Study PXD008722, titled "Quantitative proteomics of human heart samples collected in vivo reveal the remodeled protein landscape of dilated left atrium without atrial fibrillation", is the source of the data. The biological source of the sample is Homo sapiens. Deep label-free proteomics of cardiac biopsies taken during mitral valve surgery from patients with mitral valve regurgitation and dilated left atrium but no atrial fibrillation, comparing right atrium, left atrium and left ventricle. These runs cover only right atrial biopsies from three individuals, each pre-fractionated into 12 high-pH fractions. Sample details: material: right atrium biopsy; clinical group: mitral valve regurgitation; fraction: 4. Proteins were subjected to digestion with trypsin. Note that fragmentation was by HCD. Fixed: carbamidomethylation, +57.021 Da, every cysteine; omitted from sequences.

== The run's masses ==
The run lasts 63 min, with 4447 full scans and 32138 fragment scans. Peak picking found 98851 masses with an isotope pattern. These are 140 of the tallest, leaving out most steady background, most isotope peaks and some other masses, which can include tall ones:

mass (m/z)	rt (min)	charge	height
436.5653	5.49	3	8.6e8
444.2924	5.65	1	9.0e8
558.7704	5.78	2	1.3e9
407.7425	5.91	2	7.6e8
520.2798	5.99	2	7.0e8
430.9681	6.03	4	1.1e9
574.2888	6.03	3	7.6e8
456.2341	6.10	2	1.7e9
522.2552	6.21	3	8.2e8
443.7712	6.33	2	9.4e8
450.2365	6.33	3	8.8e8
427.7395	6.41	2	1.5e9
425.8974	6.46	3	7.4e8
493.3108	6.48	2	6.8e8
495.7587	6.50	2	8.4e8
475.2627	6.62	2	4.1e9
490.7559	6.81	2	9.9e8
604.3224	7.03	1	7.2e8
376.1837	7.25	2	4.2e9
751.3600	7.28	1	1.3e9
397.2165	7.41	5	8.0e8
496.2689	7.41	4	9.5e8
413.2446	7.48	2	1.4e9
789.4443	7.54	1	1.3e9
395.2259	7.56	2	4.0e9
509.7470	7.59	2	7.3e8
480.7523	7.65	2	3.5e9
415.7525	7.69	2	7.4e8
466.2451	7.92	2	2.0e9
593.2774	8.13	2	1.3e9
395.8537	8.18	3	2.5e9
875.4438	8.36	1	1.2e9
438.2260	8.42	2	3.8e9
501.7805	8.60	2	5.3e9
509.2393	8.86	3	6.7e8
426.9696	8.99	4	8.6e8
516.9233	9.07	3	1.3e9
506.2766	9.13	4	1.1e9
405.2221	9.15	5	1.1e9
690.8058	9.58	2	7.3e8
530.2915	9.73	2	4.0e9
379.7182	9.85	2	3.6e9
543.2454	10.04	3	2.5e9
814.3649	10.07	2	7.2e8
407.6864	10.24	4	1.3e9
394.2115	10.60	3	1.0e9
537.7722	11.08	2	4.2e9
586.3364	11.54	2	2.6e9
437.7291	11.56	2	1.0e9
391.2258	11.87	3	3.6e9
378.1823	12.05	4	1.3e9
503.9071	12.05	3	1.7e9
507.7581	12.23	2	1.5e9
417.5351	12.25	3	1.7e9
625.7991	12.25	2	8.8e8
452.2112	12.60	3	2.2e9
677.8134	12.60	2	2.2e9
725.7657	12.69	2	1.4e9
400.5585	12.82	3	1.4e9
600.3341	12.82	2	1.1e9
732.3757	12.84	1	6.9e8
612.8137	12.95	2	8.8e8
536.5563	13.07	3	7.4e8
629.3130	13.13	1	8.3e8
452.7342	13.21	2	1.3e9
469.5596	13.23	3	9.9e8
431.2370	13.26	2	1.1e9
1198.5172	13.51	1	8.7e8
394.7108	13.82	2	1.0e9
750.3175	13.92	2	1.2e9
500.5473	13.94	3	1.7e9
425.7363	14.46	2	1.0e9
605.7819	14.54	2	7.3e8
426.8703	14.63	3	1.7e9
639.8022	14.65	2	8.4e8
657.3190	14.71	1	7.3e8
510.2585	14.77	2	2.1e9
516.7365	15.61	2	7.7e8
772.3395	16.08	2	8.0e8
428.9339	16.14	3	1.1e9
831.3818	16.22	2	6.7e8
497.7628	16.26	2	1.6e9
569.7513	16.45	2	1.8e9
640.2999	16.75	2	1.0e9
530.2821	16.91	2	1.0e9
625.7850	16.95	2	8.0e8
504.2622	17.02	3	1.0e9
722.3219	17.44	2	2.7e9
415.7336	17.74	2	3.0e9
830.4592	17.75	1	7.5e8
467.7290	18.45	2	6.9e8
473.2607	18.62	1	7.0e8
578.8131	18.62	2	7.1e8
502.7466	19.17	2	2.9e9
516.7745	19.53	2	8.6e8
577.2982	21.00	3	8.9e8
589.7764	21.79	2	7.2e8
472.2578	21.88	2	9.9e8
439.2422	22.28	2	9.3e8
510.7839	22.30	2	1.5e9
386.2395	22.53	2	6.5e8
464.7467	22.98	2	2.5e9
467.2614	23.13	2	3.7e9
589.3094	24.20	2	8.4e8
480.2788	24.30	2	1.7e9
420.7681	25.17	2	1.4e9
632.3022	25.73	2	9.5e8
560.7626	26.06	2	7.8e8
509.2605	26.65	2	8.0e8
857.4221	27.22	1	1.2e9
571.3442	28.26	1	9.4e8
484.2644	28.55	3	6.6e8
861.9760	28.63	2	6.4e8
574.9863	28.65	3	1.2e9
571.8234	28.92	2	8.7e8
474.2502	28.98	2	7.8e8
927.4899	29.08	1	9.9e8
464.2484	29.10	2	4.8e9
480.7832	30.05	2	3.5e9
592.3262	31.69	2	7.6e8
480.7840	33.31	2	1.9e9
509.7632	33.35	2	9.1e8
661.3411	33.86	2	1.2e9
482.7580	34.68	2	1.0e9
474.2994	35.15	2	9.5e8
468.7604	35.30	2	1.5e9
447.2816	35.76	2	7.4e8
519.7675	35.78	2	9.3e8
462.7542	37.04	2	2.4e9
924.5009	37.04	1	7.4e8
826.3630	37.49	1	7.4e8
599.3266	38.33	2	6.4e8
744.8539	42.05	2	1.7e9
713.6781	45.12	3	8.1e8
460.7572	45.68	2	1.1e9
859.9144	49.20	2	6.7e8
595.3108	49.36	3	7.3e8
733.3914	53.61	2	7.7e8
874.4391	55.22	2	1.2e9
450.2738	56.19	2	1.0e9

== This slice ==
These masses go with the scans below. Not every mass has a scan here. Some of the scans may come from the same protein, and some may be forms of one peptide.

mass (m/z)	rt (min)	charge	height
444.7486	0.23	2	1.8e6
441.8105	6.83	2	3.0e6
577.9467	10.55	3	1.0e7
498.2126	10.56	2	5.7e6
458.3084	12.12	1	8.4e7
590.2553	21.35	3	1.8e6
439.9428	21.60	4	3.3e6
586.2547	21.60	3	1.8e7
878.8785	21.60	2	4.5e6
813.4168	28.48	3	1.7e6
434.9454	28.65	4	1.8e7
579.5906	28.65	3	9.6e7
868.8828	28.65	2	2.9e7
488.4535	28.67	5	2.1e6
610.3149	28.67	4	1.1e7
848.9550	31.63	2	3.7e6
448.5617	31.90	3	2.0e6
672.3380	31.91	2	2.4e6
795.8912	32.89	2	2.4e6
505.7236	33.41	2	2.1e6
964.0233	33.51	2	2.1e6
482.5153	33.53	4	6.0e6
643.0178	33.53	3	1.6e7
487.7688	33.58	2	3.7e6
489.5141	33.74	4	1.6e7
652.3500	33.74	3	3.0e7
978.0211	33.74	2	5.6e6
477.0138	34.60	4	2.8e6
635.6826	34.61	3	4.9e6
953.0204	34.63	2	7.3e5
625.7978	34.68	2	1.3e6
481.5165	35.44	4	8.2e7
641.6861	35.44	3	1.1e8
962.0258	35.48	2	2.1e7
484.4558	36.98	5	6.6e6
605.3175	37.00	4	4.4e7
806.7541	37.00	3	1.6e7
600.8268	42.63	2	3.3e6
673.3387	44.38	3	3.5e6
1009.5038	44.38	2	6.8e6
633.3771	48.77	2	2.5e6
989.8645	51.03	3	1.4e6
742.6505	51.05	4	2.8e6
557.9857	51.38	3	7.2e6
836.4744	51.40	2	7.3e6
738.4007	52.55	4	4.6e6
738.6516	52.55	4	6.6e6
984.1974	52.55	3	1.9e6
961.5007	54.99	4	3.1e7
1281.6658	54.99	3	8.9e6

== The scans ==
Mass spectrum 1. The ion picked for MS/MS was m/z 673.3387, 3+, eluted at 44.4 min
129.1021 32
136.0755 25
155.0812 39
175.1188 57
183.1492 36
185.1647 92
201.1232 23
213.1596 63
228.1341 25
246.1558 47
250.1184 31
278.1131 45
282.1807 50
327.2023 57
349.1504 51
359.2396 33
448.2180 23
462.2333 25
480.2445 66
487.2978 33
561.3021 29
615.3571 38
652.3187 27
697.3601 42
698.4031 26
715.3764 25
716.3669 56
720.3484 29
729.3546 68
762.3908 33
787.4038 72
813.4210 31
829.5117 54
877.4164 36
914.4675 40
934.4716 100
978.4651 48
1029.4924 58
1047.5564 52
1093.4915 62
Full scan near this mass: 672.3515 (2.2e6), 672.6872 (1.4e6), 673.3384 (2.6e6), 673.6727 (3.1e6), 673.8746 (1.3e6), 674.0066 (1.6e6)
Call: VLNYAPGPLDTDM[Oxidation]QQLAR
Estimated confidence: secure, 99%
Next best: none close
Explained peaks:
* 136.0755 = Imm-Y
* 155.0812 = int. PG
* 175.1188 = y1
* 185.1647 = a2
* 213.1596 = b2
* 228.1341 = int. LN
* 246.1558 = y2
* 250.1184 = int. NY-28
* 278.1131 = int. NY
* 327.2023 = b3
* 349.1504 = int. NYA
* 359.2396 = y3
* 462.2333 = int. LNYA
* 480.2445 = int. PGPLD
* 487.2978 = y4
* 561.3021 = b5
* 615.3571 = y5
* 652.3187 = y11(2+)
* 697.3601 = b7-18
* 715.3764 = b7
* 720.3484 = y13-18(2+)
* 729.3546 = y13(2+)
* 762.3908 = y6
* 813.4210 = y7-64
* 877.4164 = y7
* 914.4675 = y8-64
* 978.4651 = y8
* 1029.4924 = y9-64
* 1093.4915 = y9
Apparently also in the isolation window: VTVLFAGQNIER, 2+, precursor 673.87. Ions: b2 201.1232, y6 716.3669, y7 787.4038, y8 934.4716, y9 1047.5564

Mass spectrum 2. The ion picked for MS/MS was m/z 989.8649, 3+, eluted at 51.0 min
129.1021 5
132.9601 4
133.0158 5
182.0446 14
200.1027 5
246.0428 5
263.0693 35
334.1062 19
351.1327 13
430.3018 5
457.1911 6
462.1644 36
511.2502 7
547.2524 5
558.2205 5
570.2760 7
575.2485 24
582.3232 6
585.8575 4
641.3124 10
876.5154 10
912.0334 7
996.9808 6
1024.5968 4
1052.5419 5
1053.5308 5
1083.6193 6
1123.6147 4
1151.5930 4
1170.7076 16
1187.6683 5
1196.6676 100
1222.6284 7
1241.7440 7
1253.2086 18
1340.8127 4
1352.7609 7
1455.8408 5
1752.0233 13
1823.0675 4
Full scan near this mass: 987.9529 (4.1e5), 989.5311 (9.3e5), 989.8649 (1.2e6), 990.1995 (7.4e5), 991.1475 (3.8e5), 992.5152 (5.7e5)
Call: DM[Oxidation]AQLPETEIAPAKDVAPSTVKEVGLLK at M+1
Estimated confidence: probable, 90%
Next best: none close
Explained peaks:
* 129.1021 = y1-18
* 200.1027 = int. AQ
* 263.0693 = b2
* 334.1062 = b3
* 430.3018 = y4
* 457.1911 = int. PETE
* 462.1644 = b4
* 511.2502 = b5-64
* 547.2524 = a5
* 558.2205 = b5-17
* 570.2760 = int. PETEI
* 575.2485 = b5
* 582.3232 = int. PAKDVA
* 585.8575 = y11(2+)
* 641.3124 = int. PETEIA
* 876.5154 = y17(2+)
* 912.0334 = y18(2+)
* 1083.6193 = y21(2+)
* 1170.7076 = y11
* 1187.6683 = y23-18(2+)
* 1196.6676 = y23(2+)
* 1241.7440 = y12
* 1253.2086 = y24(2+)
* 1340.8127 = y13
* 1352.7609 = y26(2+)
* 1455.8408 = y14
* 1752.0233 = y17
* 1823.0675 = y18

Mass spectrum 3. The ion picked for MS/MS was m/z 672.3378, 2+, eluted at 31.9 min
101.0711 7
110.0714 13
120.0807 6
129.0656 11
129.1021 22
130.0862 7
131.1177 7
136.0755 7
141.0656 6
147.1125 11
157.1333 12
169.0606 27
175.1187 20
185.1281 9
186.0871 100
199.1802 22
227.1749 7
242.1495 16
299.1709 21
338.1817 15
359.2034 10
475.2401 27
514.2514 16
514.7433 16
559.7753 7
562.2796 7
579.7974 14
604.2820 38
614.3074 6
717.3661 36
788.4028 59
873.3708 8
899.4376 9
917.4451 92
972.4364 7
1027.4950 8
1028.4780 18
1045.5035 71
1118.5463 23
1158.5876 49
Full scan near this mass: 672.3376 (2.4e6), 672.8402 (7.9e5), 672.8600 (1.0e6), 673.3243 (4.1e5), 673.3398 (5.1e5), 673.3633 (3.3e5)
Call: GQLQEAIEHYR
Estimated confidence: secure, 99%
Next best: none close
Explained peaks:
* 101.0711 = Imm-Q
* 110.0714 = Imm-H
* 136.0755 = Imm-Y
* 157.1333 = int. AI-28
* 169.0606 = b2-17
* 175.1187 = y1
* 185.1281 = int. AI
* 186.0871 = b2
* 242.1495 = int. QL
* 299.1709 = b3
* 338.1817 = y2
* 475.2401 = y3
* 514.2514 = y8-18(2+)
* 514.7433 = y8-17(2+)
* 579.7974 = y9(2+)
* 604.2820 = y4
* 717.3661 = y5
* 788.4028 = y6
* 899.4376 = y7-18
* 917.4451 = y7
* 1027.4950 = y8-18
* 1028.4780 = y8-17
* 1045.5035 = y8
* 1158.5876 = y9

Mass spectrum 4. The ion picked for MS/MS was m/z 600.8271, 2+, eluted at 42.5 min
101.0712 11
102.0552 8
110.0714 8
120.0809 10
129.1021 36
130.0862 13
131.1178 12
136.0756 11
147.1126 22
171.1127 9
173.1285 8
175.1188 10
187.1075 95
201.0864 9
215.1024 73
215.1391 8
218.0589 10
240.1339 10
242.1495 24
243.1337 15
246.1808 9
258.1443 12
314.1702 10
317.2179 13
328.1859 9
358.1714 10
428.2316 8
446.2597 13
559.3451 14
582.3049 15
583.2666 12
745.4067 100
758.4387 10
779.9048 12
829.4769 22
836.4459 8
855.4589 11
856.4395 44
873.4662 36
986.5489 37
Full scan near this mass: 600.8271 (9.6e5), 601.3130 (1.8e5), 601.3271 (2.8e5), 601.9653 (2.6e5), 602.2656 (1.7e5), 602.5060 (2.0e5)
Call: DVLQGELEAVK
Estimated confidence: secure, 99%
Next best: none close
Explained peaks:
* 101.0712 = Imm-Q
* 102.0552 = Imm-E
* 129.1021 = y1-18
* 130.0862 = y1-17
* 147.1126 = y1
* 171.1127 = int. AV
* 187.1075 = a2
* 201.0864 = int. EA
* 215.1024 = b2
* 215.1391 = int. EL-28
* 242.1495 = int. LQ
* 243.1337 = int. EL
* 246.1808 = y2
* 314.1702 = int. LEA
* 317.2179 = y3
* 328.1859 = b3
* 428.2316 = y8-18(2+)
* 446.2597 = y4
* 559.3451 = y5
* 745.4067 = y7
* 855.4589 = y8-18
* 856.4395 = y8-17
* 873.4662 = y8
* 986.5489 = y9

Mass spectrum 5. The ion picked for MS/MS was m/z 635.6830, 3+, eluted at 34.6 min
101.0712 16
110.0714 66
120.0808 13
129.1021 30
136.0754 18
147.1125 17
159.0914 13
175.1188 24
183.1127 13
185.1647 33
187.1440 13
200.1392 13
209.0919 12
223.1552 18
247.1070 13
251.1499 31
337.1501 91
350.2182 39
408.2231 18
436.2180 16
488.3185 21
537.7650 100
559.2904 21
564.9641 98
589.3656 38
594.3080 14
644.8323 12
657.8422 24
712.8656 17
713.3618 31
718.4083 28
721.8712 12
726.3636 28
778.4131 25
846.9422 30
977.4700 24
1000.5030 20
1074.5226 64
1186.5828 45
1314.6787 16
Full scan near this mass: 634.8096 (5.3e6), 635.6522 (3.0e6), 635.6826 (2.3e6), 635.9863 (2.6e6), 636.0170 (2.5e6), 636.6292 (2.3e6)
Call: LVHLQKWD[Dehydrated]GQETTLVR
Estimated confidence: probable, 85%
Next best: other [outside chance, 15%]
Explained peaks:
* 101.0712 = Imm-Q
* 110.0714 = Imm-H
* 159.0914 = Imm-W
* 175.1188 = y1
* 185.1647 = a2
* 223.1552 = int. HL-28
* 251.1499 = int. HL
* 350.2182 = b3
* 488.3185 = y4
* 564.9641 = y14(3+)
* 589.3656 = y5
* 657.8422 = y11(2+)
* 712.8656 = y12-18(2+)
* 713.3618 = y12-17(2+)
* 718.4083 = y6
* 721.8712 = y12(2+)
* 778.4131 = y13(2+)
* 846.9422 = y14(2+)
* 1000.5030 = y9
* 1186.5828 = y10
* 1314.6787 = y11

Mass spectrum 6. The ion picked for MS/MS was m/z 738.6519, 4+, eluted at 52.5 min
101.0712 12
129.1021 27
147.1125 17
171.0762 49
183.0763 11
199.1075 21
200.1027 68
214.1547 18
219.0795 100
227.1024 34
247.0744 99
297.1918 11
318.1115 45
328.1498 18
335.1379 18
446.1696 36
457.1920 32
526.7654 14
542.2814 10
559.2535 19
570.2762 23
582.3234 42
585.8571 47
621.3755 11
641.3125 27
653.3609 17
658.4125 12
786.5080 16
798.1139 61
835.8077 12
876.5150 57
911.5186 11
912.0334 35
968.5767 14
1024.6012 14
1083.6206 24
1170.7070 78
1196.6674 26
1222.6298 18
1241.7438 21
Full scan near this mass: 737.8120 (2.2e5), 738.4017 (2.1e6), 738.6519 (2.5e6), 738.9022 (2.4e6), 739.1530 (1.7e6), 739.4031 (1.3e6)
Call: DMAQLPETEIAPAKDVAPSTVKEVGLLK at M+1
Estimated confidence: probable, 90%
Next best: none close
Explained peaks:
* 101.0712 = Imm-Q
* 129.1021 = y1-18
* 147.1125 = y1
* 199.1075 = int. PE-28
* 200.1027 = int. AQ
* 219.0795 = a2
* 227.1024 = int. PE
* 247.0744 = b2
* 297.1918 = int. PAK
* 318.1115 = b3
* 328.1498 = int. PET
* 446.1696 = b4
* 457.1920 = int. PETE
* 559.2535 = b5
* 570.2762 = int. PETEI
* 582.3234 = int. PAKDVA
* 585.8571 = y11(2+)
* 621.3755 = y12(2+)
* 641.3125 = int. PETEIA
* 658.4125 = y6
* 786.5080 = y7
* 798.1139 = y23(3+)
* 835.8077 = y24(3+)
* 876.5150 = y17(2+)
* 912.0334 = y18(2+)
* 968.5767 = y19(2+)
* 1083.6206 = y21(2+)
* 1170.7070 = y11
* 1196.6674 = y23(2+)
* 1241.7438 = y12

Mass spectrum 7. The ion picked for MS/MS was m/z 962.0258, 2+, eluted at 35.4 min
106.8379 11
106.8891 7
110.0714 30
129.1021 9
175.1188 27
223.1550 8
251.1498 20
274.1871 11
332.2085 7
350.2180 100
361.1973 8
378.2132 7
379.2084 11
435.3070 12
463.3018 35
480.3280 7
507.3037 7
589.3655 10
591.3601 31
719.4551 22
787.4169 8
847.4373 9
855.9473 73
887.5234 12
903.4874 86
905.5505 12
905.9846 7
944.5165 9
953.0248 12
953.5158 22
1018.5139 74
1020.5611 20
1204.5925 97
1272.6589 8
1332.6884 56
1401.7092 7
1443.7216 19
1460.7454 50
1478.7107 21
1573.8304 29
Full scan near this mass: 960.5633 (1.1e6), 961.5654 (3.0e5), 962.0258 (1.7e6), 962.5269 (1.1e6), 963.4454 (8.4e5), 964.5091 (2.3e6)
Compared with scan 5, the neutral mass is about 18.01 Da heavier. Shared peaks include scan 5's b3, y1 and y5. Moved by the same mass, divided by the ion's charge: that scan's y9 to 1018.5139, y10 to 1204.5925, y11 to 1332.6884, y13(2+) to 787.4169, y14(2+) to 855.9473.
Call: LVHLQKWDGQETTLVR
Estimated confidence: secure, 99%
Next best: none close
Explained peaks:
* 110.0714 = Imm-H
* 175.1188 = y1
* 223.1550 = int. HL-28
* 251.1498 = int. HL
* 274.1871 = y2
* 332.2085 = b3-18
* 350.2180 = b3
* 379.2084 = int. HLQ
* 435.3070 = a4
* 463.3018 = b4
* 507.3037 = int. HLQK
* 589.3655 = y5
* 591.3601 = b5
* 719.4551 = b6
* 787.4169 = y13(2+)
* 847.4373 = y14-17(2+)
* 855.9473 = y14(2+)
* 887.5234 = b7-18
* 903.4874 = y8
* 953.0248 = prec-18(2+)
* 953.5158 = prec-17(2+)
* 1018.5139 = y9
* 1020.5611 = b8
* 1204.5925 = y10
* 1332.6884 = y11
* 1443.7216 = y12-17
* 1460.7454 = y12
* 1573.8304 = y13

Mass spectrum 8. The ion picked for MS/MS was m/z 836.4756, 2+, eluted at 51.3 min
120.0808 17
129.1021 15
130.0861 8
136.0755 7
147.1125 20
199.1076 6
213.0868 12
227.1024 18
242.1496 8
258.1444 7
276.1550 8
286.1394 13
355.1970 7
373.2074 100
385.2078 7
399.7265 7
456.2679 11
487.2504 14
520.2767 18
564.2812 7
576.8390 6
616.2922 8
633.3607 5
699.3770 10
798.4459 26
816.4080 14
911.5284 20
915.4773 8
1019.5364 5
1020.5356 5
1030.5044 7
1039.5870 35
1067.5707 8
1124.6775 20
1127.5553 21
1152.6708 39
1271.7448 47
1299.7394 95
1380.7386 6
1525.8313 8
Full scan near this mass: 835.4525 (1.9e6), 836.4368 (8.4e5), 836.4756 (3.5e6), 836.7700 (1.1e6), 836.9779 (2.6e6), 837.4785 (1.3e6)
Call: ARALGTEVIQLFPEK
Estimated confidence: secure, 99%
Next best: none close
Explained peaks:
* 120.0808 = Imm-F
* 129.1021 = y1-18
* 130.0861 = y1-17
* 147.1125 = y1
* 199.1076 = int. PE-28
* 227.1024 = int. PE
* 242.1496 = int. IQ
* 258.1444 = y2-18
* 276.1550 = y2
* 355.1970 = y3-18
* 373.2074 = y3
* 399.7265 = b8(2+)
* 456.2679 = b9(2+)
* 487.2504 = int. LFPE
* 520.2767 = y4
* 576.8390 = b11(2+)
* 633.3607 = y5
* 699.3770 = b7
* 798.4459 = b8
* 911.5284 = b9
* 1039.5870 = b10
* 1124.6775 = a11
* 1152.6708 = b11
* 1271.7448 = a12
* 1299.7394 = b12
* 1525.8313 = b14

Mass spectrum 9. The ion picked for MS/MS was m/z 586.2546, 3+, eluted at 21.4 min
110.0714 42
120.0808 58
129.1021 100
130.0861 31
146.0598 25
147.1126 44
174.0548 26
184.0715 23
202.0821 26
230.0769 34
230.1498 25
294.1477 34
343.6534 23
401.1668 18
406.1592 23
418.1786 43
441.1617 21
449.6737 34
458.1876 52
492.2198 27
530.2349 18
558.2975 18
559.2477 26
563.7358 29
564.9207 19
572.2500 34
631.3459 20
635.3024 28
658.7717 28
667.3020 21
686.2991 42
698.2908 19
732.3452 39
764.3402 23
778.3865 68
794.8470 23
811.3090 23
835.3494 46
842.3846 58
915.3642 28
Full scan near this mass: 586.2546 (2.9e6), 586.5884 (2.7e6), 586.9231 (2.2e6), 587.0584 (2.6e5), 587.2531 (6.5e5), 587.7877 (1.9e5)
Call: NDGHYRGDPNW[Trp->Kynurenin]FM[Oxidation]K
Estimated confidence: probable, 90%
Next best: none close
Explained peaks:
* 110.0714 = Imm-H
* 120.0808 = Imm-F
* 129.1021 = y1-18
* 130.0861 = y1-17
* 147.1126 = y1
* 202.0821 = a2
* 230.0769 = b2
* 230.1498 = y2-64
* 294.1477 = y2
* 449.6737 = b8-17(2+)
* 458.1876 = b8(2+)
* 492.2198 = int. YRGD
* 563.7358 = b10(2+)
* 564.9207 = prec-64(3+)
* 635.3024 = y10-64(2+)
* 658.7717 = b11(2+)
* 667.3020 = y10(2+)
* 732.3452 = y12-64(2+)
* 764.3402 = y12(2+)
* 778.3865 = y6-64
* 842.3846 = y6
* 915.3642 = b8

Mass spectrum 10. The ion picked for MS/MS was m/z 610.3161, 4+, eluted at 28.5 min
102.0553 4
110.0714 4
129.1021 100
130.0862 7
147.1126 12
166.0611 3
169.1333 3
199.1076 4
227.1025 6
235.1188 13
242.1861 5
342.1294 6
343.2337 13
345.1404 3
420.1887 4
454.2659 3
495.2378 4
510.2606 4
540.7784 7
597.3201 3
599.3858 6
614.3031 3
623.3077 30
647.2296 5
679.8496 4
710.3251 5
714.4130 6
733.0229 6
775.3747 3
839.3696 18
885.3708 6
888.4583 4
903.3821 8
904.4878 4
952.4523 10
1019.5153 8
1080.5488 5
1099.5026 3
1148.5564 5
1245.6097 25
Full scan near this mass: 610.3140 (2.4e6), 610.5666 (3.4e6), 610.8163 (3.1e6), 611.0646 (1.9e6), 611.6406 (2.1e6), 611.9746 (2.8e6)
Call: IKPHLM[Oxidation]SQELPEDW[Trp->Kynurenin]DKQPVK
Estimated confidence: probable, 85%
Next best: other [outside chance, 15%]
Explained peaks:
* 102.0553 = Imm-E
* 110.0714 = Imm-H
* 129.1021 = y1-18
* 130.0862 = y1-17
* 147.1126 = y1
* 199.1076 = int. PE-28
* 227.1025 = int. PE
* 235.1188 = int. PH
* 242.1861 = b2
* 342.1294 = int. PED
* 343.2337 = y3
* 345.1404 = int. SQE
* 454.2659 = y4-17
* 495.2378 = int. PHLM[Oxidation]
* 510.2606 = y8(2+)
* 540.7784 = b9(2+)
* 597.3201 = b10(2+)
* 599.3858 = y5
* 614.3031 = y10-18(2+)
* 623.3077 = y10(2+)
* 647.2296 = int. PEDW[Trp->Kynurenin]D
* 679.8496 = y11(2+)
* 710.3251 = int. PHLM[Oxidation]SQ
* 714.4130 = y6
* 733.0229 = y18(3+)
* 904.4878 = y7
* 1019.5153 = y8
* 1080.5488 = b9
* 1148.5564 = y9
* 1245.6097 = y10

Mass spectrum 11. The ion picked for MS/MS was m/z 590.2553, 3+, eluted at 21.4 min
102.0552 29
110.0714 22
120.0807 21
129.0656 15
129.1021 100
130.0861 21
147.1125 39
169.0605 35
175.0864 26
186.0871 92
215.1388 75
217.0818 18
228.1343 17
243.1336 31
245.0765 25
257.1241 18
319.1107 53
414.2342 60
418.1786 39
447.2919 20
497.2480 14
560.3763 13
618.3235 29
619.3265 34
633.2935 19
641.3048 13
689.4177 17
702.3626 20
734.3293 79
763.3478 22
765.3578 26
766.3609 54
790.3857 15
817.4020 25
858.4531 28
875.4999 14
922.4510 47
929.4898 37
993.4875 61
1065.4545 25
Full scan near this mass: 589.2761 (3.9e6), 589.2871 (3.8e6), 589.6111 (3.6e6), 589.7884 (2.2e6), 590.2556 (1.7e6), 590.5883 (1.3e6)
Call: NDGHYRGDPNW[Oxidation]FM[Oxidation]K
Estimated confidence: outside chance, 30%
Next best: other [favoured, 70%]
Explained peaks:
* 110.0714 = Imm-H
* 120.0807 = Imm-F
* 129.1021 = y1-18
* 130.0861 = y1-17
* 147.1125 = y1
* 790.3857 = y6-64

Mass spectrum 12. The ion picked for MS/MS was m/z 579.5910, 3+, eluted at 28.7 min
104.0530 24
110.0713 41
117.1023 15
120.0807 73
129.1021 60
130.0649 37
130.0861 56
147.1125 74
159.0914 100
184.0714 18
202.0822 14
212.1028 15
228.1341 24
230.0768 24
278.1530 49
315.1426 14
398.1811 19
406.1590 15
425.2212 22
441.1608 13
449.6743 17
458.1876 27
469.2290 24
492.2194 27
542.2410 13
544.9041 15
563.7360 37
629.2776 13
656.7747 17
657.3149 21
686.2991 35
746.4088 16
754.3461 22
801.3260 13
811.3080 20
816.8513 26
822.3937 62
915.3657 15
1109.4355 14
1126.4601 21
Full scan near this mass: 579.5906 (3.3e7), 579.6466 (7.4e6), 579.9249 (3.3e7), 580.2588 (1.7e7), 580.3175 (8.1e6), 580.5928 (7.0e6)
Against scan 9, this peptide measures about 19.99 Da lighter. Recurring here: scan 9's b2, b8, b8(2+), b10(2+) and y1. Shifted by that mass, divided by the ion's charge: scan 9's y6 to 822.3937, y12(2+) to 754.3461.
Call: NDGHYRGDPNWFMK
Estimated confidence: secure, 99%
Next best: none close
Explained peaks:
* 104.0530 = Imm-M
* 110.0713 = Imm-H
* 120.0807 = Imm-F
* 129.1021 = y1-18
* 130.0861 = y1-17
* 147.1125 = y1
* 159.0914 = Imm-W
* 202.0822 = a2
* 212.1028 = int. PN
* 230.0768 = b2
* 278.1530 = y2
* 398.1811 = int. PNW
* 425.2212 = y3
* 449.6743 = b8-17(2+)
* 458.1876 = b8(2+)
* 492.2194 = int. YRGD
* 563.7360 = b10(2+)
* 656.7747 = b11(2+)
* 754.3461 = y12(2+)
* 822.3937 = y6
* 915.3657 = b8
* 1109.4355 = b10-17
* 1126.4601 = b10

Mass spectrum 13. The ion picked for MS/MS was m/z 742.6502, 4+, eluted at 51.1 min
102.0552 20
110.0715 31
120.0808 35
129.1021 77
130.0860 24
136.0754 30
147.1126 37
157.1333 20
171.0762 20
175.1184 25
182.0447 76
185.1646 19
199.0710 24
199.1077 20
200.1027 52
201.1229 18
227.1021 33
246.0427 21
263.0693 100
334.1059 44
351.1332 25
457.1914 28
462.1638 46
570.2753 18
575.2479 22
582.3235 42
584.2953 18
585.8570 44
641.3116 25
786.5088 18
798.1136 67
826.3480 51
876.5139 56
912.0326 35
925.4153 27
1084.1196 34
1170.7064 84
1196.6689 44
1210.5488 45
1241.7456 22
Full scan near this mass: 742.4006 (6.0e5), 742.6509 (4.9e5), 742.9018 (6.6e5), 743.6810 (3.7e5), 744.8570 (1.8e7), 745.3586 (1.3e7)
Call: DM[Oxidation]AQLPETEIAPAKDVAPSTVKEVGLLK at M+1
Estimated confidence: probable, 90%
Next best: none close
Explained peaks:
* 102.0552 = Imm-E
* 129.1021 = y1-18
* 130.0860 = y1-17
* 147.1126 = y1
* 199.0710 = b2-64
* 199.1077 = int. PE-28
* 200.1027 = int. AQ
* 201.1229 = int. TV
* 227.1021 = int. PE
* 263.0693 = b2
* 334.1059 = b3
* 457.1914 = int. PETE
* 462.1638 = b4
* 570.2753 = int. PETEI
* 575.2479 = b5
* 582.3235 = int. PAKDVA
* 585.8570 = y11(2+)
* 641.3116 = int. PETEIA
* 786.5088 = y7
* 798.1136 = y23(3+)
* 876.5139 = y17(2+)
* 912.0326 = y18(2+)
* 1170.7064 = y11
* 1196.6689 = y23(2+)
* 1241.7456 = y12

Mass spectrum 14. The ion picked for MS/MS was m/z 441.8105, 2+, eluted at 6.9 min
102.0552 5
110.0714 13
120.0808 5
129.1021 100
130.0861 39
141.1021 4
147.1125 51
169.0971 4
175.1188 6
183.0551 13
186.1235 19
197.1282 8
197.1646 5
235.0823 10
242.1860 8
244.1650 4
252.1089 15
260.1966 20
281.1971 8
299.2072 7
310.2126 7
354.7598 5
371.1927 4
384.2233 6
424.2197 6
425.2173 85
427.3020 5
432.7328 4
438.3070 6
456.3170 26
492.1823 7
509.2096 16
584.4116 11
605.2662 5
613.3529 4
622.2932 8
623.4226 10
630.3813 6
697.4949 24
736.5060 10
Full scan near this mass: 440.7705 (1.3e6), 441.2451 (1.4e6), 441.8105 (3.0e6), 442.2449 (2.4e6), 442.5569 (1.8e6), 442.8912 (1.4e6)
Call: GKLKPVIK
Estimated confidence: secure, 98%
Next best: none close
Explained peaks:
* 129.1021 = y1-18
* 130.0861 = y1-17
* 147.1125 = y1
* 169.0971 = b2-17
* 186.1235 = b2
* 242.1860 = y2-18
* 260.1966 = y2
* 281.1971 = b3-18
* 299.2072 = b3
* 310.2126 = int. PVI
* 427.3020 = b4
* 438.3070 = y4-18
* 456.3170 = y4
* 584.4116 = y5
* 623.4226 = b6
* 697.4949 = y6
* 736.5060 = b7

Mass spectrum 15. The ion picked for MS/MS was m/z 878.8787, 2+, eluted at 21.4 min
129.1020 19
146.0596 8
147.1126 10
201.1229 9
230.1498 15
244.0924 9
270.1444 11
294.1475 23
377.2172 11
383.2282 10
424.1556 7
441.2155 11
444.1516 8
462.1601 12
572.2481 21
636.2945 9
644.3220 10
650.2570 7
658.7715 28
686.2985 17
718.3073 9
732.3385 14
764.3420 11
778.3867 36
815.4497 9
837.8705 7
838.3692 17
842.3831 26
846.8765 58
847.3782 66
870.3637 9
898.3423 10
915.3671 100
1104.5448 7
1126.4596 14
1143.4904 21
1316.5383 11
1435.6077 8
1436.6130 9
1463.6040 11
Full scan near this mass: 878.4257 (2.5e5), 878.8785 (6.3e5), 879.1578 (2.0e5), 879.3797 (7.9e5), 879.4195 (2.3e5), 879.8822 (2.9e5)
The same neutral mass as scan 9, at another charge and at about the same time. Shared peaks include that scan's b8, b11(2+), y1, y2, y6 and y12(2+).
Call: NDGHYRGDPNW[Trp->Kynurenin]FM[Oxidation]K
Estimated confidence: probable, 90%
Next best: none close
Explained peaks:
* 129.1020 = y1-18
* 147.1126 = y1
* 230.1498 = y2-64
* 294.1475 = y2
* 377.2172 = y3-64
* 424.1556 = b4
* 441.2155 = y3
* 650.2570 = b11-17(2+)
* 658.7715 = b11(2+)
* 732.3385 = y12-64(2+)
* 764.3420 = y12(2+)
* 778.3867 = y6-64
* 842.3831 = y6
* 846.8765 = prec-64(2+)
* 847.3782 = prec-64(2+) isotope
* 870.3637 = prec-17(2+)
* 898.3423 = b8-17
* 915.3671 = b8
* 1126.4596 = b10
* 1316.5383 = b11
* 1435.6077 = a12
* 1436.6130 = a12 isotope
* 1463.6040 = b12

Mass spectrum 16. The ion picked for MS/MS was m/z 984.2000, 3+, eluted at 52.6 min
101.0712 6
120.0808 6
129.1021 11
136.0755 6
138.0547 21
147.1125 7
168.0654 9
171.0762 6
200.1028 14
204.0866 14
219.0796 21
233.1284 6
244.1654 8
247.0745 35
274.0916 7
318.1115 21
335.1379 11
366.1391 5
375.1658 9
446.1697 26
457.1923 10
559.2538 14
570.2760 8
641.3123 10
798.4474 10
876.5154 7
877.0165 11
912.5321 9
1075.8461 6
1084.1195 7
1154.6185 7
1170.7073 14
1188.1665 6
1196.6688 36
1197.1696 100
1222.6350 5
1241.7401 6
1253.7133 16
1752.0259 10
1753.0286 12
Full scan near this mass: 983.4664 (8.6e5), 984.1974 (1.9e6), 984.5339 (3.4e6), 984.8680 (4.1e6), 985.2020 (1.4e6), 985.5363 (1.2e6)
Call: DMAQLPETEIAPAKDVAPSTVKEVGLLK
Estimated confidence: probable, 90%
Next best: none close
Explained peaks:
* 101.0712 = Imm-Q
* 129.1021 = y1-18
* 147.1125 = y1
* 219.0796 = a2
* 247.0745 = b2
* 318.1115 = b3
* 446.1697 = b4
* 457.1923 = int. PETE
* 559.2538 = b5
* 570.2760 = int. PETEI
* 641.3123 = int. PETEIA
* 876.5154 = y17(2+)
* 877.0165 = y17(2+) isotope
* 1170.7073 = y11
* 1196.6688 = y23(2+)
* 1197.1696 = y23(2+) isotope
* 1241.7401 = y12
* 1752.0259 = y17
* 1753.0286 = y17 isotope

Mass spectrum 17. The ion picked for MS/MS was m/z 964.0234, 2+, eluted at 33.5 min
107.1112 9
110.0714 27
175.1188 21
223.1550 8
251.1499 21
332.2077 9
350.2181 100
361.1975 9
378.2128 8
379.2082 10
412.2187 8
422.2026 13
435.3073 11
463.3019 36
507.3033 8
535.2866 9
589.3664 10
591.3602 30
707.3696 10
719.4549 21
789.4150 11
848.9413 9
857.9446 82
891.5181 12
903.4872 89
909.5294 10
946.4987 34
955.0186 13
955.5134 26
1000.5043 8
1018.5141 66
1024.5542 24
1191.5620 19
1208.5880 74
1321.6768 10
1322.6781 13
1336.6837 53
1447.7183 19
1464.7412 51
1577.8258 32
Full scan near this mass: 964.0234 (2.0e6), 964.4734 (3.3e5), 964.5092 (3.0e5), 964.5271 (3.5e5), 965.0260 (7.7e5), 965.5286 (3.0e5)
Compared with scan 7, this peptide measures about 4.00 Da heavier. The peaks in common include scan 7's b3, b4, b5, b6, y1, y5, y8 and y9. Moved by the same mass: that scan's b8 to 1024.5542, y10 to 1208.5880, y11 to 1336.6837, y12 to 1464.7412, y13 to 1577.8258.
Call: LVHLQKW[Trp->Kynurenin]DGQETTLVR
Estimated confidence: probable, 90%
Next best: none close
Explained peaks:
* 110.0714 = Imm-H
* 175.1188 = y1
* 223.1550 = int. HL-28
* 251.1499 = int. HL
* 332.2077 = b3-18
* 350.2181 = b3
* 379.2082 = int. HLQ
* 435.3073 = a4
* 463.3019 = b4
* 507.3033 = int. HLQK
* 589.3664 = y5
* 591.3602 = b5
* 719.4549 = b6
* 789.4150 = y13(2+)
* 848.9413 = y14-18(2+)
* 857.9446 = y14(2+)
* 891.5181 = b7-18
* 903.4872 = y8
* 909.5294 = b7
* 955.0186 = prec-18(2+)
* 955.5134 = prec-17(2+)
* 1000.5043 = y9-18
* 1018.5141 = y9
* 1024.5542 = b8
* 1191.5620 = y10-17
* 1208.5880 = y10
* 1336.6837 = y11
* 1447.7183 = y12-17
* 1464.7412 = y12
* 1577.8258 = y13

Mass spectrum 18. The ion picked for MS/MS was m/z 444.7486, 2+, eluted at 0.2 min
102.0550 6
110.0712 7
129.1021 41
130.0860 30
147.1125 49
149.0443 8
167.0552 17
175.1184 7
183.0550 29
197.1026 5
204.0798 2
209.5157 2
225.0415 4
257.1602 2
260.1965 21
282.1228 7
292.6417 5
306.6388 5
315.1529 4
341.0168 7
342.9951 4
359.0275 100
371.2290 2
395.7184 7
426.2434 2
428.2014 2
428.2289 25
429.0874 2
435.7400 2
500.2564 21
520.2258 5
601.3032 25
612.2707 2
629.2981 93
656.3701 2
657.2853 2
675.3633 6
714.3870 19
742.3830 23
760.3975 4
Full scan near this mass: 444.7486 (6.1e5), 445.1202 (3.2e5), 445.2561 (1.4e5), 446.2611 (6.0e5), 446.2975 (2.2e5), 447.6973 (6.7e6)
Call: GRTGQELK
Estimated confidence: secure, 98%
Next best: none close
Explained peaks:
* 102.0550 = Imm-E
* 129.1021 = y1-18
* 130.0860 = y1-17
* 147.1125 = y1
* 197.1026 = b2-17
* 260.1965 = y2
* 306.6388 = b6-17(2+)
* 315.1529 = b6(2+)
* 371.2290 = y3-18
* 435.7400 = prec-18(2+)
* 500.2564 = b5
* 601.3032 = a6
* 612.2707 = b6-17
* 629.2981 = b6
* 675.3633 = y6
* 714.3870 = a7
* 742.3830 = b7

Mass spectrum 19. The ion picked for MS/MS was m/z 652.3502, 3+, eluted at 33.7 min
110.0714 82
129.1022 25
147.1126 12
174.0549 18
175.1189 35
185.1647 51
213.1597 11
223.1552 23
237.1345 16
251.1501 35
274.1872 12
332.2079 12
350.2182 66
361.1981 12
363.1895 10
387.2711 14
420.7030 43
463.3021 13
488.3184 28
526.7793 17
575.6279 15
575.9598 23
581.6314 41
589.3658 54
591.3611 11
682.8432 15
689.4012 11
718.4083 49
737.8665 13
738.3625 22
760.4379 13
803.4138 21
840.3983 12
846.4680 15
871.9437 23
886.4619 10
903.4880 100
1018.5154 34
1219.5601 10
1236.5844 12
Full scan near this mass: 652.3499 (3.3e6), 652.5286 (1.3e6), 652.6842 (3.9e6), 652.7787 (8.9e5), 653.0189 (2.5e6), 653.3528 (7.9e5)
Compared with scan 7, the neutral mass is about 31.99 Da heavier. Shared peaks include scan 7's b3, b4, b5, y1, y2, y5, y8 and y9. Shifted by that mass, divided by the ion's charge: scan 7's y10 to 1236.5844, y13(2+) to 803.4138, y14(2+) to 871.9437.
Call: LVHLQKW[Dioxidation]DGQETTLVR
Estimated confidence: probable, 90%
Next best: none close
Explained peaks:
* 110.0714 = Imm-H
* 175.1189 = y1
* 185.1647 = a2
* 213.1597 = b2
* 223.1552 = int. HL-28
* 237.1345 = int. VH
* 251.1501 = int. HL
* 274.1872 = y2
* 332.2079 = b3-18
* 350.2182 = b3
* 387.2711 = y3
* 463.3021 = b4
* 488.3184 = y4
* 526.7793 = b8(2+)
* 581.6314 = y14(3+)
* 589.3658 = y5
* 591.3611 = b5
* 682.8432 = y11(2+)
* 718.4083 = y6
* 737.8665 = y12-18(2+)
* 738.3625 = y12-17(2+)
* 803.4138 = y13(2+)
* 846.4680 = y7
* 871.9437 = y14(2+)
* 886.4619 = y8-17
* 903.4880 = y8
* 1018.5154 = y9
* 1219.5601 = y10-17
* 1236.5844 = y10

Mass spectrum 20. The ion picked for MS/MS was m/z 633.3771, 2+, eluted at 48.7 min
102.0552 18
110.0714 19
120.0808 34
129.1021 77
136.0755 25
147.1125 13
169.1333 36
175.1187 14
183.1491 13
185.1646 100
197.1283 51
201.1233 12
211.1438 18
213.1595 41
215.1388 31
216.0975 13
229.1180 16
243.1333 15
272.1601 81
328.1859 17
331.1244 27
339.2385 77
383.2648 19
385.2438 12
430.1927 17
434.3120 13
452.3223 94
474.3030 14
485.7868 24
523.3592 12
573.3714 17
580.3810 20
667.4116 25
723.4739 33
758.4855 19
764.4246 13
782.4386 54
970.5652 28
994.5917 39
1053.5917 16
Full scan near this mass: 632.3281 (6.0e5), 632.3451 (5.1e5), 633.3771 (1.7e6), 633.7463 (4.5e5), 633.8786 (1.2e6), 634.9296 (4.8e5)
Call: VLDSGAPIKIPVG
Estimated confidence: probable, 85%
Next best: other [outside chance, 15%]
Explained peaks:
* 185.1646 = a2
* 213.1595 = b2
* 216.0975 = int. SGA
* 272.1601 = y3
* 328.1859 = b3
* 331.1244 = int. DSGA
* 339.2385 = int. PIK
* 385.2438 = y4
* 452.3223 = int. PIKI
* 723.4739 = y7
* 994.5917 = b10
* 1053.5917 = y11

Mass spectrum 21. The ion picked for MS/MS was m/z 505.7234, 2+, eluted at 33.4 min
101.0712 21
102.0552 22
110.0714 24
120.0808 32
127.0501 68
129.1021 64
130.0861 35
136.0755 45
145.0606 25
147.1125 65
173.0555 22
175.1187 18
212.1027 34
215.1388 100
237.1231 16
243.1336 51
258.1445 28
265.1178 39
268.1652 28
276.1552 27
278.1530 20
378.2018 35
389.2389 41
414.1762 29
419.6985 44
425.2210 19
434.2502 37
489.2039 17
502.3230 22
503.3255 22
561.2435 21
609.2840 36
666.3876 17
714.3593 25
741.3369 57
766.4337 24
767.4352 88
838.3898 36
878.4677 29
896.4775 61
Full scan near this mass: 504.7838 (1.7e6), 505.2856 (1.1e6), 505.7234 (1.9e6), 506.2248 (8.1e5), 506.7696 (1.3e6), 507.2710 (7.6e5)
Against scan 12, the neutral mass is about 726.32 Da lighter. Shared peaks include scan 12's y1, y2 and y3.
Call: GDPNW[Oxidation]FMK
Estimated confidence: favoured, 70%
Next best: other [outside chance, 30%]
Explained peaks:
* 120.0808 = Imm-F
* 129.1021 = y1-18
* 130.0861 = y1-17
* 145.0606 = a2
* 147.1125 = y1
* 173.0555 = b2
* 278.1530 = y2
* 414.1762 = int. PNW[Oxidation]
* 419.6985 = y6(2+)
* 425.2210 = y3
* 561.2435 = int. PNW[Oxidation]F
* 609.2840 = y4-18
* 741.3369 = y5
* 838.3898 = y6

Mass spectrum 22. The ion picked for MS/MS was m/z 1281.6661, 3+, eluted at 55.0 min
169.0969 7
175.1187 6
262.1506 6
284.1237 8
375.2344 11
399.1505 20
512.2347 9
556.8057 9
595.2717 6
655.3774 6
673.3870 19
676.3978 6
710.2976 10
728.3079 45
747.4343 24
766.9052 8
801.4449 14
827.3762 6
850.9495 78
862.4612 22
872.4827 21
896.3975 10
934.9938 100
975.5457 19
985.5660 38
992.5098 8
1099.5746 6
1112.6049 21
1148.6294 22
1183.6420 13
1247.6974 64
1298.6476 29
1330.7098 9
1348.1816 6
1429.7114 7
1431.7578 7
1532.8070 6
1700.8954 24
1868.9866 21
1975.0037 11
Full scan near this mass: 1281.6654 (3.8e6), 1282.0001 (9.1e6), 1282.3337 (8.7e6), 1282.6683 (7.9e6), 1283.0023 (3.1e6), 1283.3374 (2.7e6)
Call: KGSITSVQAIYVPADDLTDPAPATTFAHLDATTVLSR
Estimated confidence: secure, 99%
Next best: none close
Explained peaks:
* 169.0969 = b2-17
* 175.1187 = y1
* 262.1506 = y2
* 284.1237 = int. PAD
* 375.2344 = y3
* 399.1505 = int. PADD
* 512.2347 = int. PADDL
* 556.8057 = y10(2+)
* 655.3774 = b7-18
* 673.3870 = b7
* 676.3978 = y6
* 747.4343 = y7
* 766.9052 = y14(2+)
* 801.4449 = b8
* 850.9495 = y16(2+)
* 862.4612 = y8
* 872.4827 = b9
* 934.9938 = y18(2+)
* 975.5457 = y9
* 985.5660 = b10
* 992.5098 = y19(2+)
* 1099.5746 = y21(2+)
* 1112.6049 = y10
* 1148.6294 = b11
* 1183.6420 = y11
* 1247.6974 = b12
* 1298.6476 = y25(2+)
* 1330.7098 = y12
* 1348.1816 = y26(2+)
* 1429.7114 = y27(2+)
* 1431.7578 = y13
* 1532.8070 = y14
* 1700.8954 = y16
* 1868.9866 = y18
* 1975.0037 = b19

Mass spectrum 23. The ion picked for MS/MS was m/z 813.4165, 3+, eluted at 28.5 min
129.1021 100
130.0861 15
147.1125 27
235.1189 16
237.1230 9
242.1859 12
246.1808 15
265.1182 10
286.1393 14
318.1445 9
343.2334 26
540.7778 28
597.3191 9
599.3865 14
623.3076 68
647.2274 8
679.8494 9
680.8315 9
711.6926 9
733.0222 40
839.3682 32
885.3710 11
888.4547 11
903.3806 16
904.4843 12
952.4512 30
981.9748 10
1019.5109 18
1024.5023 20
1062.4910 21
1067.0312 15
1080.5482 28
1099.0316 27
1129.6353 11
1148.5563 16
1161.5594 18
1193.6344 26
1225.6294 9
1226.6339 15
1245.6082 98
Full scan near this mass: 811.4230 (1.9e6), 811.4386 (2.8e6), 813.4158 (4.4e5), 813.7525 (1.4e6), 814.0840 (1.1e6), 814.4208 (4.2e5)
The same neutral mass as scan 10, at another charge and at about the same time. The peaks in common include scan 10's y5, y7, y8, y9, y10, y10(2+), y11(2+) and y18(3+).
Call: IKPHLM[Oxidation]SQELPEDW[Trp->Kynurenin]DKQPVK
Estimated confidence: probable, 85%
Next best: other [outside chance, 15%]
Explained peaks:
* 129.1021 = y1-18
* 130.0861 = y1-17
* 147.1125 = y1
* 235.1189 = int. PH
* 242.1859 = b2
* 246.1808 = y2
* 343.2334 = y3
* 540.7778 = b9(2+)
* 597.3191 = b10(2+)
* 599.3865 = y5
* 623.3076 = y10(2+)
* 647.2274 = int. PEDW[Trp->Kynurenin]D
* 679.8494 = y11(2+)
* 733.0222 = y18(3+)
* 904.4843 = y7
* 981.9748 = y16(2+)
* 1019.5109 = y8
* 1067.0312 = y18-64(2+)
* 1080.5482 = b9
* 1099.0316 = y18(2+)
* 1129.6353 = b10-64
* 1148.5563 = y9
* 1193.6344 = b10
* 1245.6082 = y10

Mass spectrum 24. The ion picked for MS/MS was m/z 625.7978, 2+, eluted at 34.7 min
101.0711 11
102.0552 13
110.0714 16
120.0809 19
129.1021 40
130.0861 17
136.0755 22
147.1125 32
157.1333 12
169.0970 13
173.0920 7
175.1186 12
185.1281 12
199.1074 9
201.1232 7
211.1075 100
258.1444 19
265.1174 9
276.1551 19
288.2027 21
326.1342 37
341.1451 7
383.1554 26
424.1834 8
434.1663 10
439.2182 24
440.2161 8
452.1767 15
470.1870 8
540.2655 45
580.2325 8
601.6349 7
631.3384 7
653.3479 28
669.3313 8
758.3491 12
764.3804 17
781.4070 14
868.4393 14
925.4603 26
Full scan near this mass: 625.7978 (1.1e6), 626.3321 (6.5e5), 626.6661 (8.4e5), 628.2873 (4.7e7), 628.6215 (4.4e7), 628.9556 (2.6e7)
Call: LN[Ammonia-loss]DGSQITYEK
Estimated confidence: favoured, 75%
Next best: other [outside chance, 25%]
Explained peaks:
* 101.0711 = Imm-Q
* 102.0552 = Imm-E
* 129.1021 = y1-18
* 130.0861 = y1-17
* 136.0755 = Imm-Y
* 147.1125 = y1
* 211.1075 = b2
* 258.1444 = y2-18
* 265.1174 = int. TY
* 276.1551 = y2
* 326.1342 = b3
* 383.1554 = b4
* 439.2182 = y3
* 452.1767 = b5-18
* 470.1870 = b5
* 540.2655 = y4
* 580.2325 = b6-18
* 653.3479 = y5
* 764.3804 = y6-17
* 781.4070 = y6
* 868.4393 = y7
* 925.4603 = y8

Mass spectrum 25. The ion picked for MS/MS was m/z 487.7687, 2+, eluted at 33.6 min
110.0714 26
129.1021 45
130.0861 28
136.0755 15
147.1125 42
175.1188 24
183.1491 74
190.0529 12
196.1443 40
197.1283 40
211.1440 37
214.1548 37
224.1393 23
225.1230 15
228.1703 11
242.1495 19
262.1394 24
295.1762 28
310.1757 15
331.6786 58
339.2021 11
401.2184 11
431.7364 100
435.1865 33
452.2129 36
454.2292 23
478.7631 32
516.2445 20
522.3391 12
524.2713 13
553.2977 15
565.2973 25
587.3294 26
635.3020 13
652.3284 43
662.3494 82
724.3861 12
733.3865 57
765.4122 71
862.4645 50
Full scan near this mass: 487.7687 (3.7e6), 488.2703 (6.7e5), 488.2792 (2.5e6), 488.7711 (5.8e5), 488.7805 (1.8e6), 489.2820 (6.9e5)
Call: QLAPIW[Trp->Kynurenin]DK
Estimated confidence: probable, 90%
Next best: none close
Explained peaks:
* 129.1021 = y1-18
* 130.0861 = y1-17
* 147.1125 = y1
* 183.1491 = int. PI-28
* 211.1440 = int. PI
* 214.1548 = a2
* 224.1393 = b2-18
* 225.1230 = b2-17
* 242.1495 = b2
* 262.1394 = y2
* 295.1762 = b3-18
* 331.6786 = y5(2+)
* 401.2184 = int. PIW[Trp->Kynurenin]
* 435.1865 = y3-17
* 452.2129 = y3
* 478.7631 = prec-18(2+)
* 516.2445 = int. PIW[Trp->Kynurenin]D
* 565.2973 = y4
* 662.3494 = y5
* 733.3865 = y6

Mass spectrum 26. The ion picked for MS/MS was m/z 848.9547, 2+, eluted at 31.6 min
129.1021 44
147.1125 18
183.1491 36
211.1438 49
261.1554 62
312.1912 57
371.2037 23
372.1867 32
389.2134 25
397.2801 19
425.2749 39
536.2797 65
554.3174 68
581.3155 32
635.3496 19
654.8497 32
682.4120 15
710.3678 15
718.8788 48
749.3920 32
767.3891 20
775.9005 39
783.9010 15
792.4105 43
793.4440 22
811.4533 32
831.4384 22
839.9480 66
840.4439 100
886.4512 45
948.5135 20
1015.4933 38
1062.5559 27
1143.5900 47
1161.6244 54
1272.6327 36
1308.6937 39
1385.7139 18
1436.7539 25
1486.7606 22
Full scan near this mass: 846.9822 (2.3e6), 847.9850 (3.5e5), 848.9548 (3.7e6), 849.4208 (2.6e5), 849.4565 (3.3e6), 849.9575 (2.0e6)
Call: none found

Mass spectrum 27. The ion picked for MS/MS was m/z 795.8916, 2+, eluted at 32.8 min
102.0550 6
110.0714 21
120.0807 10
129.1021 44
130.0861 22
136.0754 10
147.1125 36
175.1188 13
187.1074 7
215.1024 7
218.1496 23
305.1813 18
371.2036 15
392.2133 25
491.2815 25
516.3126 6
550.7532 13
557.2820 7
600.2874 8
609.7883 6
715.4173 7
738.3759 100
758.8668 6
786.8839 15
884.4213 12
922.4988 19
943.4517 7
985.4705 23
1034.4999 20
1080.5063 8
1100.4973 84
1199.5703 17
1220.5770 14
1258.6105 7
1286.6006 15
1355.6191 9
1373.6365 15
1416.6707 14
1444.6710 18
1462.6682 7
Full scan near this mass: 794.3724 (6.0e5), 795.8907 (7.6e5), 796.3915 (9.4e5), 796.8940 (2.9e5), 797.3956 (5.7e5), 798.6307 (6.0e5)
Call: DVRWPTETDVSSAK
Estimated confidence: secure, 99%
Next best: none close
Explained peaks:
* 102.0550 = Imm-E
* 129.1021 = y1-18
* 130.0861 = y1-17
* 147.1125 = y1
* 187.1074 = a2
* 215.1024 = b2
* 218.1496 = y2
* 305.1813 = y3
* 371.2036 = b3
* 392.2133 = y4
* 491.2815 = y5
* 550.7532 = b9(2+)
* 557.2820 = b4
* 600.2874 = b10(2+)
* 738.3759 = y13(2+)
* 786.8839 = prec-18(2+)
* 884.4213 = b7
* 985.4705 = b8
* 1034.4999 = y10
* 1100.4973 = b9
* 1199.5703 = b10
* 1220.5770 = y11
* 1258.6105 = a11
* 1286.6006 = b11
* 1355.6191 = b12-18
* 1373.6365 = b12
* 1416.6707 = a13
* 1444.6710 = b13

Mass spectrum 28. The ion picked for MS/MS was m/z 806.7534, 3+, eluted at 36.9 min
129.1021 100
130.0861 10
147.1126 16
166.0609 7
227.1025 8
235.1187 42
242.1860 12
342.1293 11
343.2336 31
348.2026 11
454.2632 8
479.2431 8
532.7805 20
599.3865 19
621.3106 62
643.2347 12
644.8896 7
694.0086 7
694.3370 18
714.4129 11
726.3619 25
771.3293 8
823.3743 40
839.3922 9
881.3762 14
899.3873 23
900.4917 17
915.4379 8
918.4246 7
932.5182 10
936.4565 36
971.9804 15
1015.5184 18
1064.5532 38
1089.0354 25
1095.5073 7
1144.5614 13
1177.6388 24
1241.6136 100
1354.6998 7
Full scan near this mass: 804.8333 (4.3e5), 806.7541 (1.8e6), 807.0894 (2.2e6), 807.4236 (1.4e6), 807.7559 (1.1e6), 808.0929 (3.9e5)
Against scan 23, the neutral mass is about 19.99 Da lighter. The peaks in common include that scan's b2, y1, y3 and y5. Shifted by that mass, divided by the ion's charge: scan 23's y16(2+) to 971.9804, y18(2+) to 1089.0354, y18(3+) to 726.3619.
Call: IKPHLMSQELPEDWDKQPVK
Estimated confidence: secure, 99%
Next best: none close
Explained peaks:
* 129.1021 = y1-18
* 130.0861 = y1-17
* 147.1126 = y1
* 227.1025 = int. PE
* 235.1187 = int. PH
* 242.1860 = b2
* 342.1293 = int. PED
* 343.2336 = y3
* 348.2026 = int. PHL
* 454.2632 = y4-17
* 479.2431 = int. PHLM
* 532.7805 = b9(2+)
* 599.3865 = y5
* 621.3106 = y10(2+)
* 643.2347 = int. PEDWD
* 694.0086 = y17(3+)
* 694.3370 = int. PHLMSQ
* 714.4129 = y6
* 726.3619 = y18(3+)
* 771.3293 = int. PEDWDK
* 900.4917 = y7
* 915.4379 = y15(2+)
* 971.9804 = y16(2+)
* 1015.5184 = y8
* 1064.5532 = b9
* 1089.0354 = y18(2+)
* 1144.5614 = y9
* 1177.6388 = b10
* 1241.6136 = y10
* 1354.6998 = y11

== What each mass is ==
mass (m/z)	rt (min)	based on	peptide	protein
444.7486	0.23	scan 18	GRTGQELK	GHITM
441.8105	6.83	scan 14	GKLKPVIK	PDIA4
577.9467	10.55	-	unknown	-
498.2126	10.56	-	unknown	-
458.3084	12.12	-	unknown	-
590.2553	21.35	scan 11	NDGHYRGDPNW[Oxidation]FM[Oxidation]K (only a guess)	TAGLN, if the peptide is right
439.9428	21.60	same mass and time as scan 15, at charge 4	NDGHYRGDPNW[Trp->Kynurenin]FM[Oxidation]K	TAGLN
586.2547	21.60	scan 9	NDGHYRGDPNW[Trp->Kynurenin]FM[Oxidation]K	TAGLN
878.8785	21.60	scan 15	NDGHYRGDPNW[Trp->Kynurenin]FM[Oxidation]K	TAGLN
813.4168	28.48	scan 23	IKPHLM[Oxidation]SQELPEDW[Trp->Kynurenin]DKQPVK	P4HB
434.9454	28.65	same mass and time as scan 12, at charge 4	NDGHYRGDPNWFMK	TAGLN
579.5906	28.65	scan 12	NDGHYRGDPNWFMK	TAGLN
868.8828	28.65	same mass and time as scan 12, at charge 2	NDGHYRGDPNWFMK	TAGLN
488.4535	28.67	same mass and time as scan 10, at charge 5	IKPHLM[Oxidation]SQELPEDW[Trp->Kynurenin]DKQPVK	P4HB
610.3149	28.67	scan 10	IKPHLM[Oxidation]SQELPEDW[Trp->Kynurenin]DKQPVK	P4HB
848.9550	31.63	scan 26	unknown	-
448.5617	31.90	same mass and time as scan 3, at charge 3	GQLQEAIEHYR	OGT
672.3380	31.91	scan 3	GQLQEAIEHYR	OGT
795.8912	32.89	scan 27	DVRWPTETDVSSAK	MAP4
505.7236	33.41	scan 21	GDPNW[Oxidation]FMK (uncertain)	TAGLN, if the peptide is right
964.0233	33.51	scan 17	LVHLQKW[Trp->Kynurenin]DGQETTLVR	FABP3
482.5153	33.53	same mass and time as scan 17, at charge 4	LVHLQKW[Trp->Kynurenin]DGQETTLVR	FABP3
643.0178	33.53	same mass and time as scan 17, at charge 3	LVHLQKW[Trp->Kynurenin]DGQETTLVR	FABP3
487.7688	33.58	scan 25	QLAPIW[Trp->Kynurenin]DK	P4HB
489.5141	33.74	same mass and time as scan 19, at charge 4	LVHLQKW[Dioxidation]DGQETTLVR	FABP3
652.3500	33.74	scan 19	LVHLQKW[Dioxidation]DGQETTLVR	FABP3
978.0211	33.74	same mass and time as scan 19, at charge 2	LVHLQKW[Dioxidation]DGQETTLVR	FABP3
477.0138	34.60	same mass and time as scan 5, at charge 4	LVHLQKWD[Dehydrated]GQETTLVR	FABP3
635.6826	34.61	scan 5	LVHLQKWD[Dehydrated]GQETTLVR	FABP3
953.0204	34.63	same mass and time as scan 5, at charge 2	LVHLQKWD[Dehydrated]GQETTLVR	FABP3
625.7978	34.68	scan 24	LN[Ammonia-loss]DGSQITYEK (uncertain)	AIFM1, if the peptide is right
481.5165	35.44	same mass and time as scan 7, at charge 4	LVHLQKWDGQETTLVR	FABP3
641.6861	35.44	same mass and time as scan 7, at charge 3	LVHLQKWDGQETTLVR	FABP3
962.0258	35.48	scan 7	LVHLQKWDGQETTLVR	FABP3
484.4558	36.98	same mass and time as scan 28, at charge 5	IKPHLMSQELPEDWDKQPVK	P4HB
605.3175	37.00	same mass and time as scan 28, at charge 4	IKPHLMSQELPEDWDKQPVK	P4HB
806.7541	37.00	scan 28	IKPHLMSQELPEDWDKQPVK	P4HB
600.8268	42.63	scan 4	DVLQGELEAVK	SPAG9
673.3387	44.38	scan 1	VLNYAPGPLDTDM[Oxidation]QQLAR	SPR
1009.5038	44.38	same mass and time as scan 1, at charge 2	VLNYAPGPLDTDM[Oxidation]QQLAR	SPR
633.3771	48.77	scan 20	VLDSGAPIKIPVG	ATP5F1B
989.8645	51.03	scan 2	DM[Oxidation]AQLPETEIAPAKDVAPSTVKEVGLLK at M+1	MAP4
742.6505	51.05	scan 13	DM[Oxidation]AQLPETEIAPAKDVAPSTVKEVGLLK at M+1	MAP4
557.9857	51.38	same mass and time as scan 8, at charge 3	ARALGTEVIQLFPEK	AIFM1
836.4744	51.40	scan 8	ARALGTEVIQLFPEK	AIFM1
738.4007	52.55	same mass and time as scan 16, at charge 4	DMAQLPETEIAPAKDVAPSTVKEVGLLK	MAP4
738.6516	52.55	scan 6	DMAQLPETEIAPAKDVAPSTVKEVGLLK at M+1	MAP4
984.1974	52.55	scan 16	DMAQLPETEIAPAKDVAPSTVKEVGLLK	MAP4
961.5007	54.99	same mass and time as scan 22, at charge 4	KGSITSVQAIYVPADDLTDPAPATTFAHLDATTVLSR	ATP5F1B
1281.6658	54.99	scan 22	KGSITSVQAIYVPADDLTDPAPATTFAHLDATTVLSR	ATP5F1B

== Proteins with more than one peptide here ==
- Scans 2, 6, 13, 16 and 27: 2 peptides of Microtubule-associated protein 4 (MAP4, P27816). These scans cover residues 319-332 and 477-504 of its 1152 residues.
- Scans 10, 23, 25 and 28: 2 peptides of Protein disulfide-isomerase (P4HB, P07237). These scans cover residues 351-370 and 402-409 of its 508 residues.
- Scans 20 and 22: 2 peptides of ATP synthase F(1) complex subunit beta, mitochondrial (ATP5F1B, P06576). These scans cover residues 125-137 and 351-387 of its 529 residues.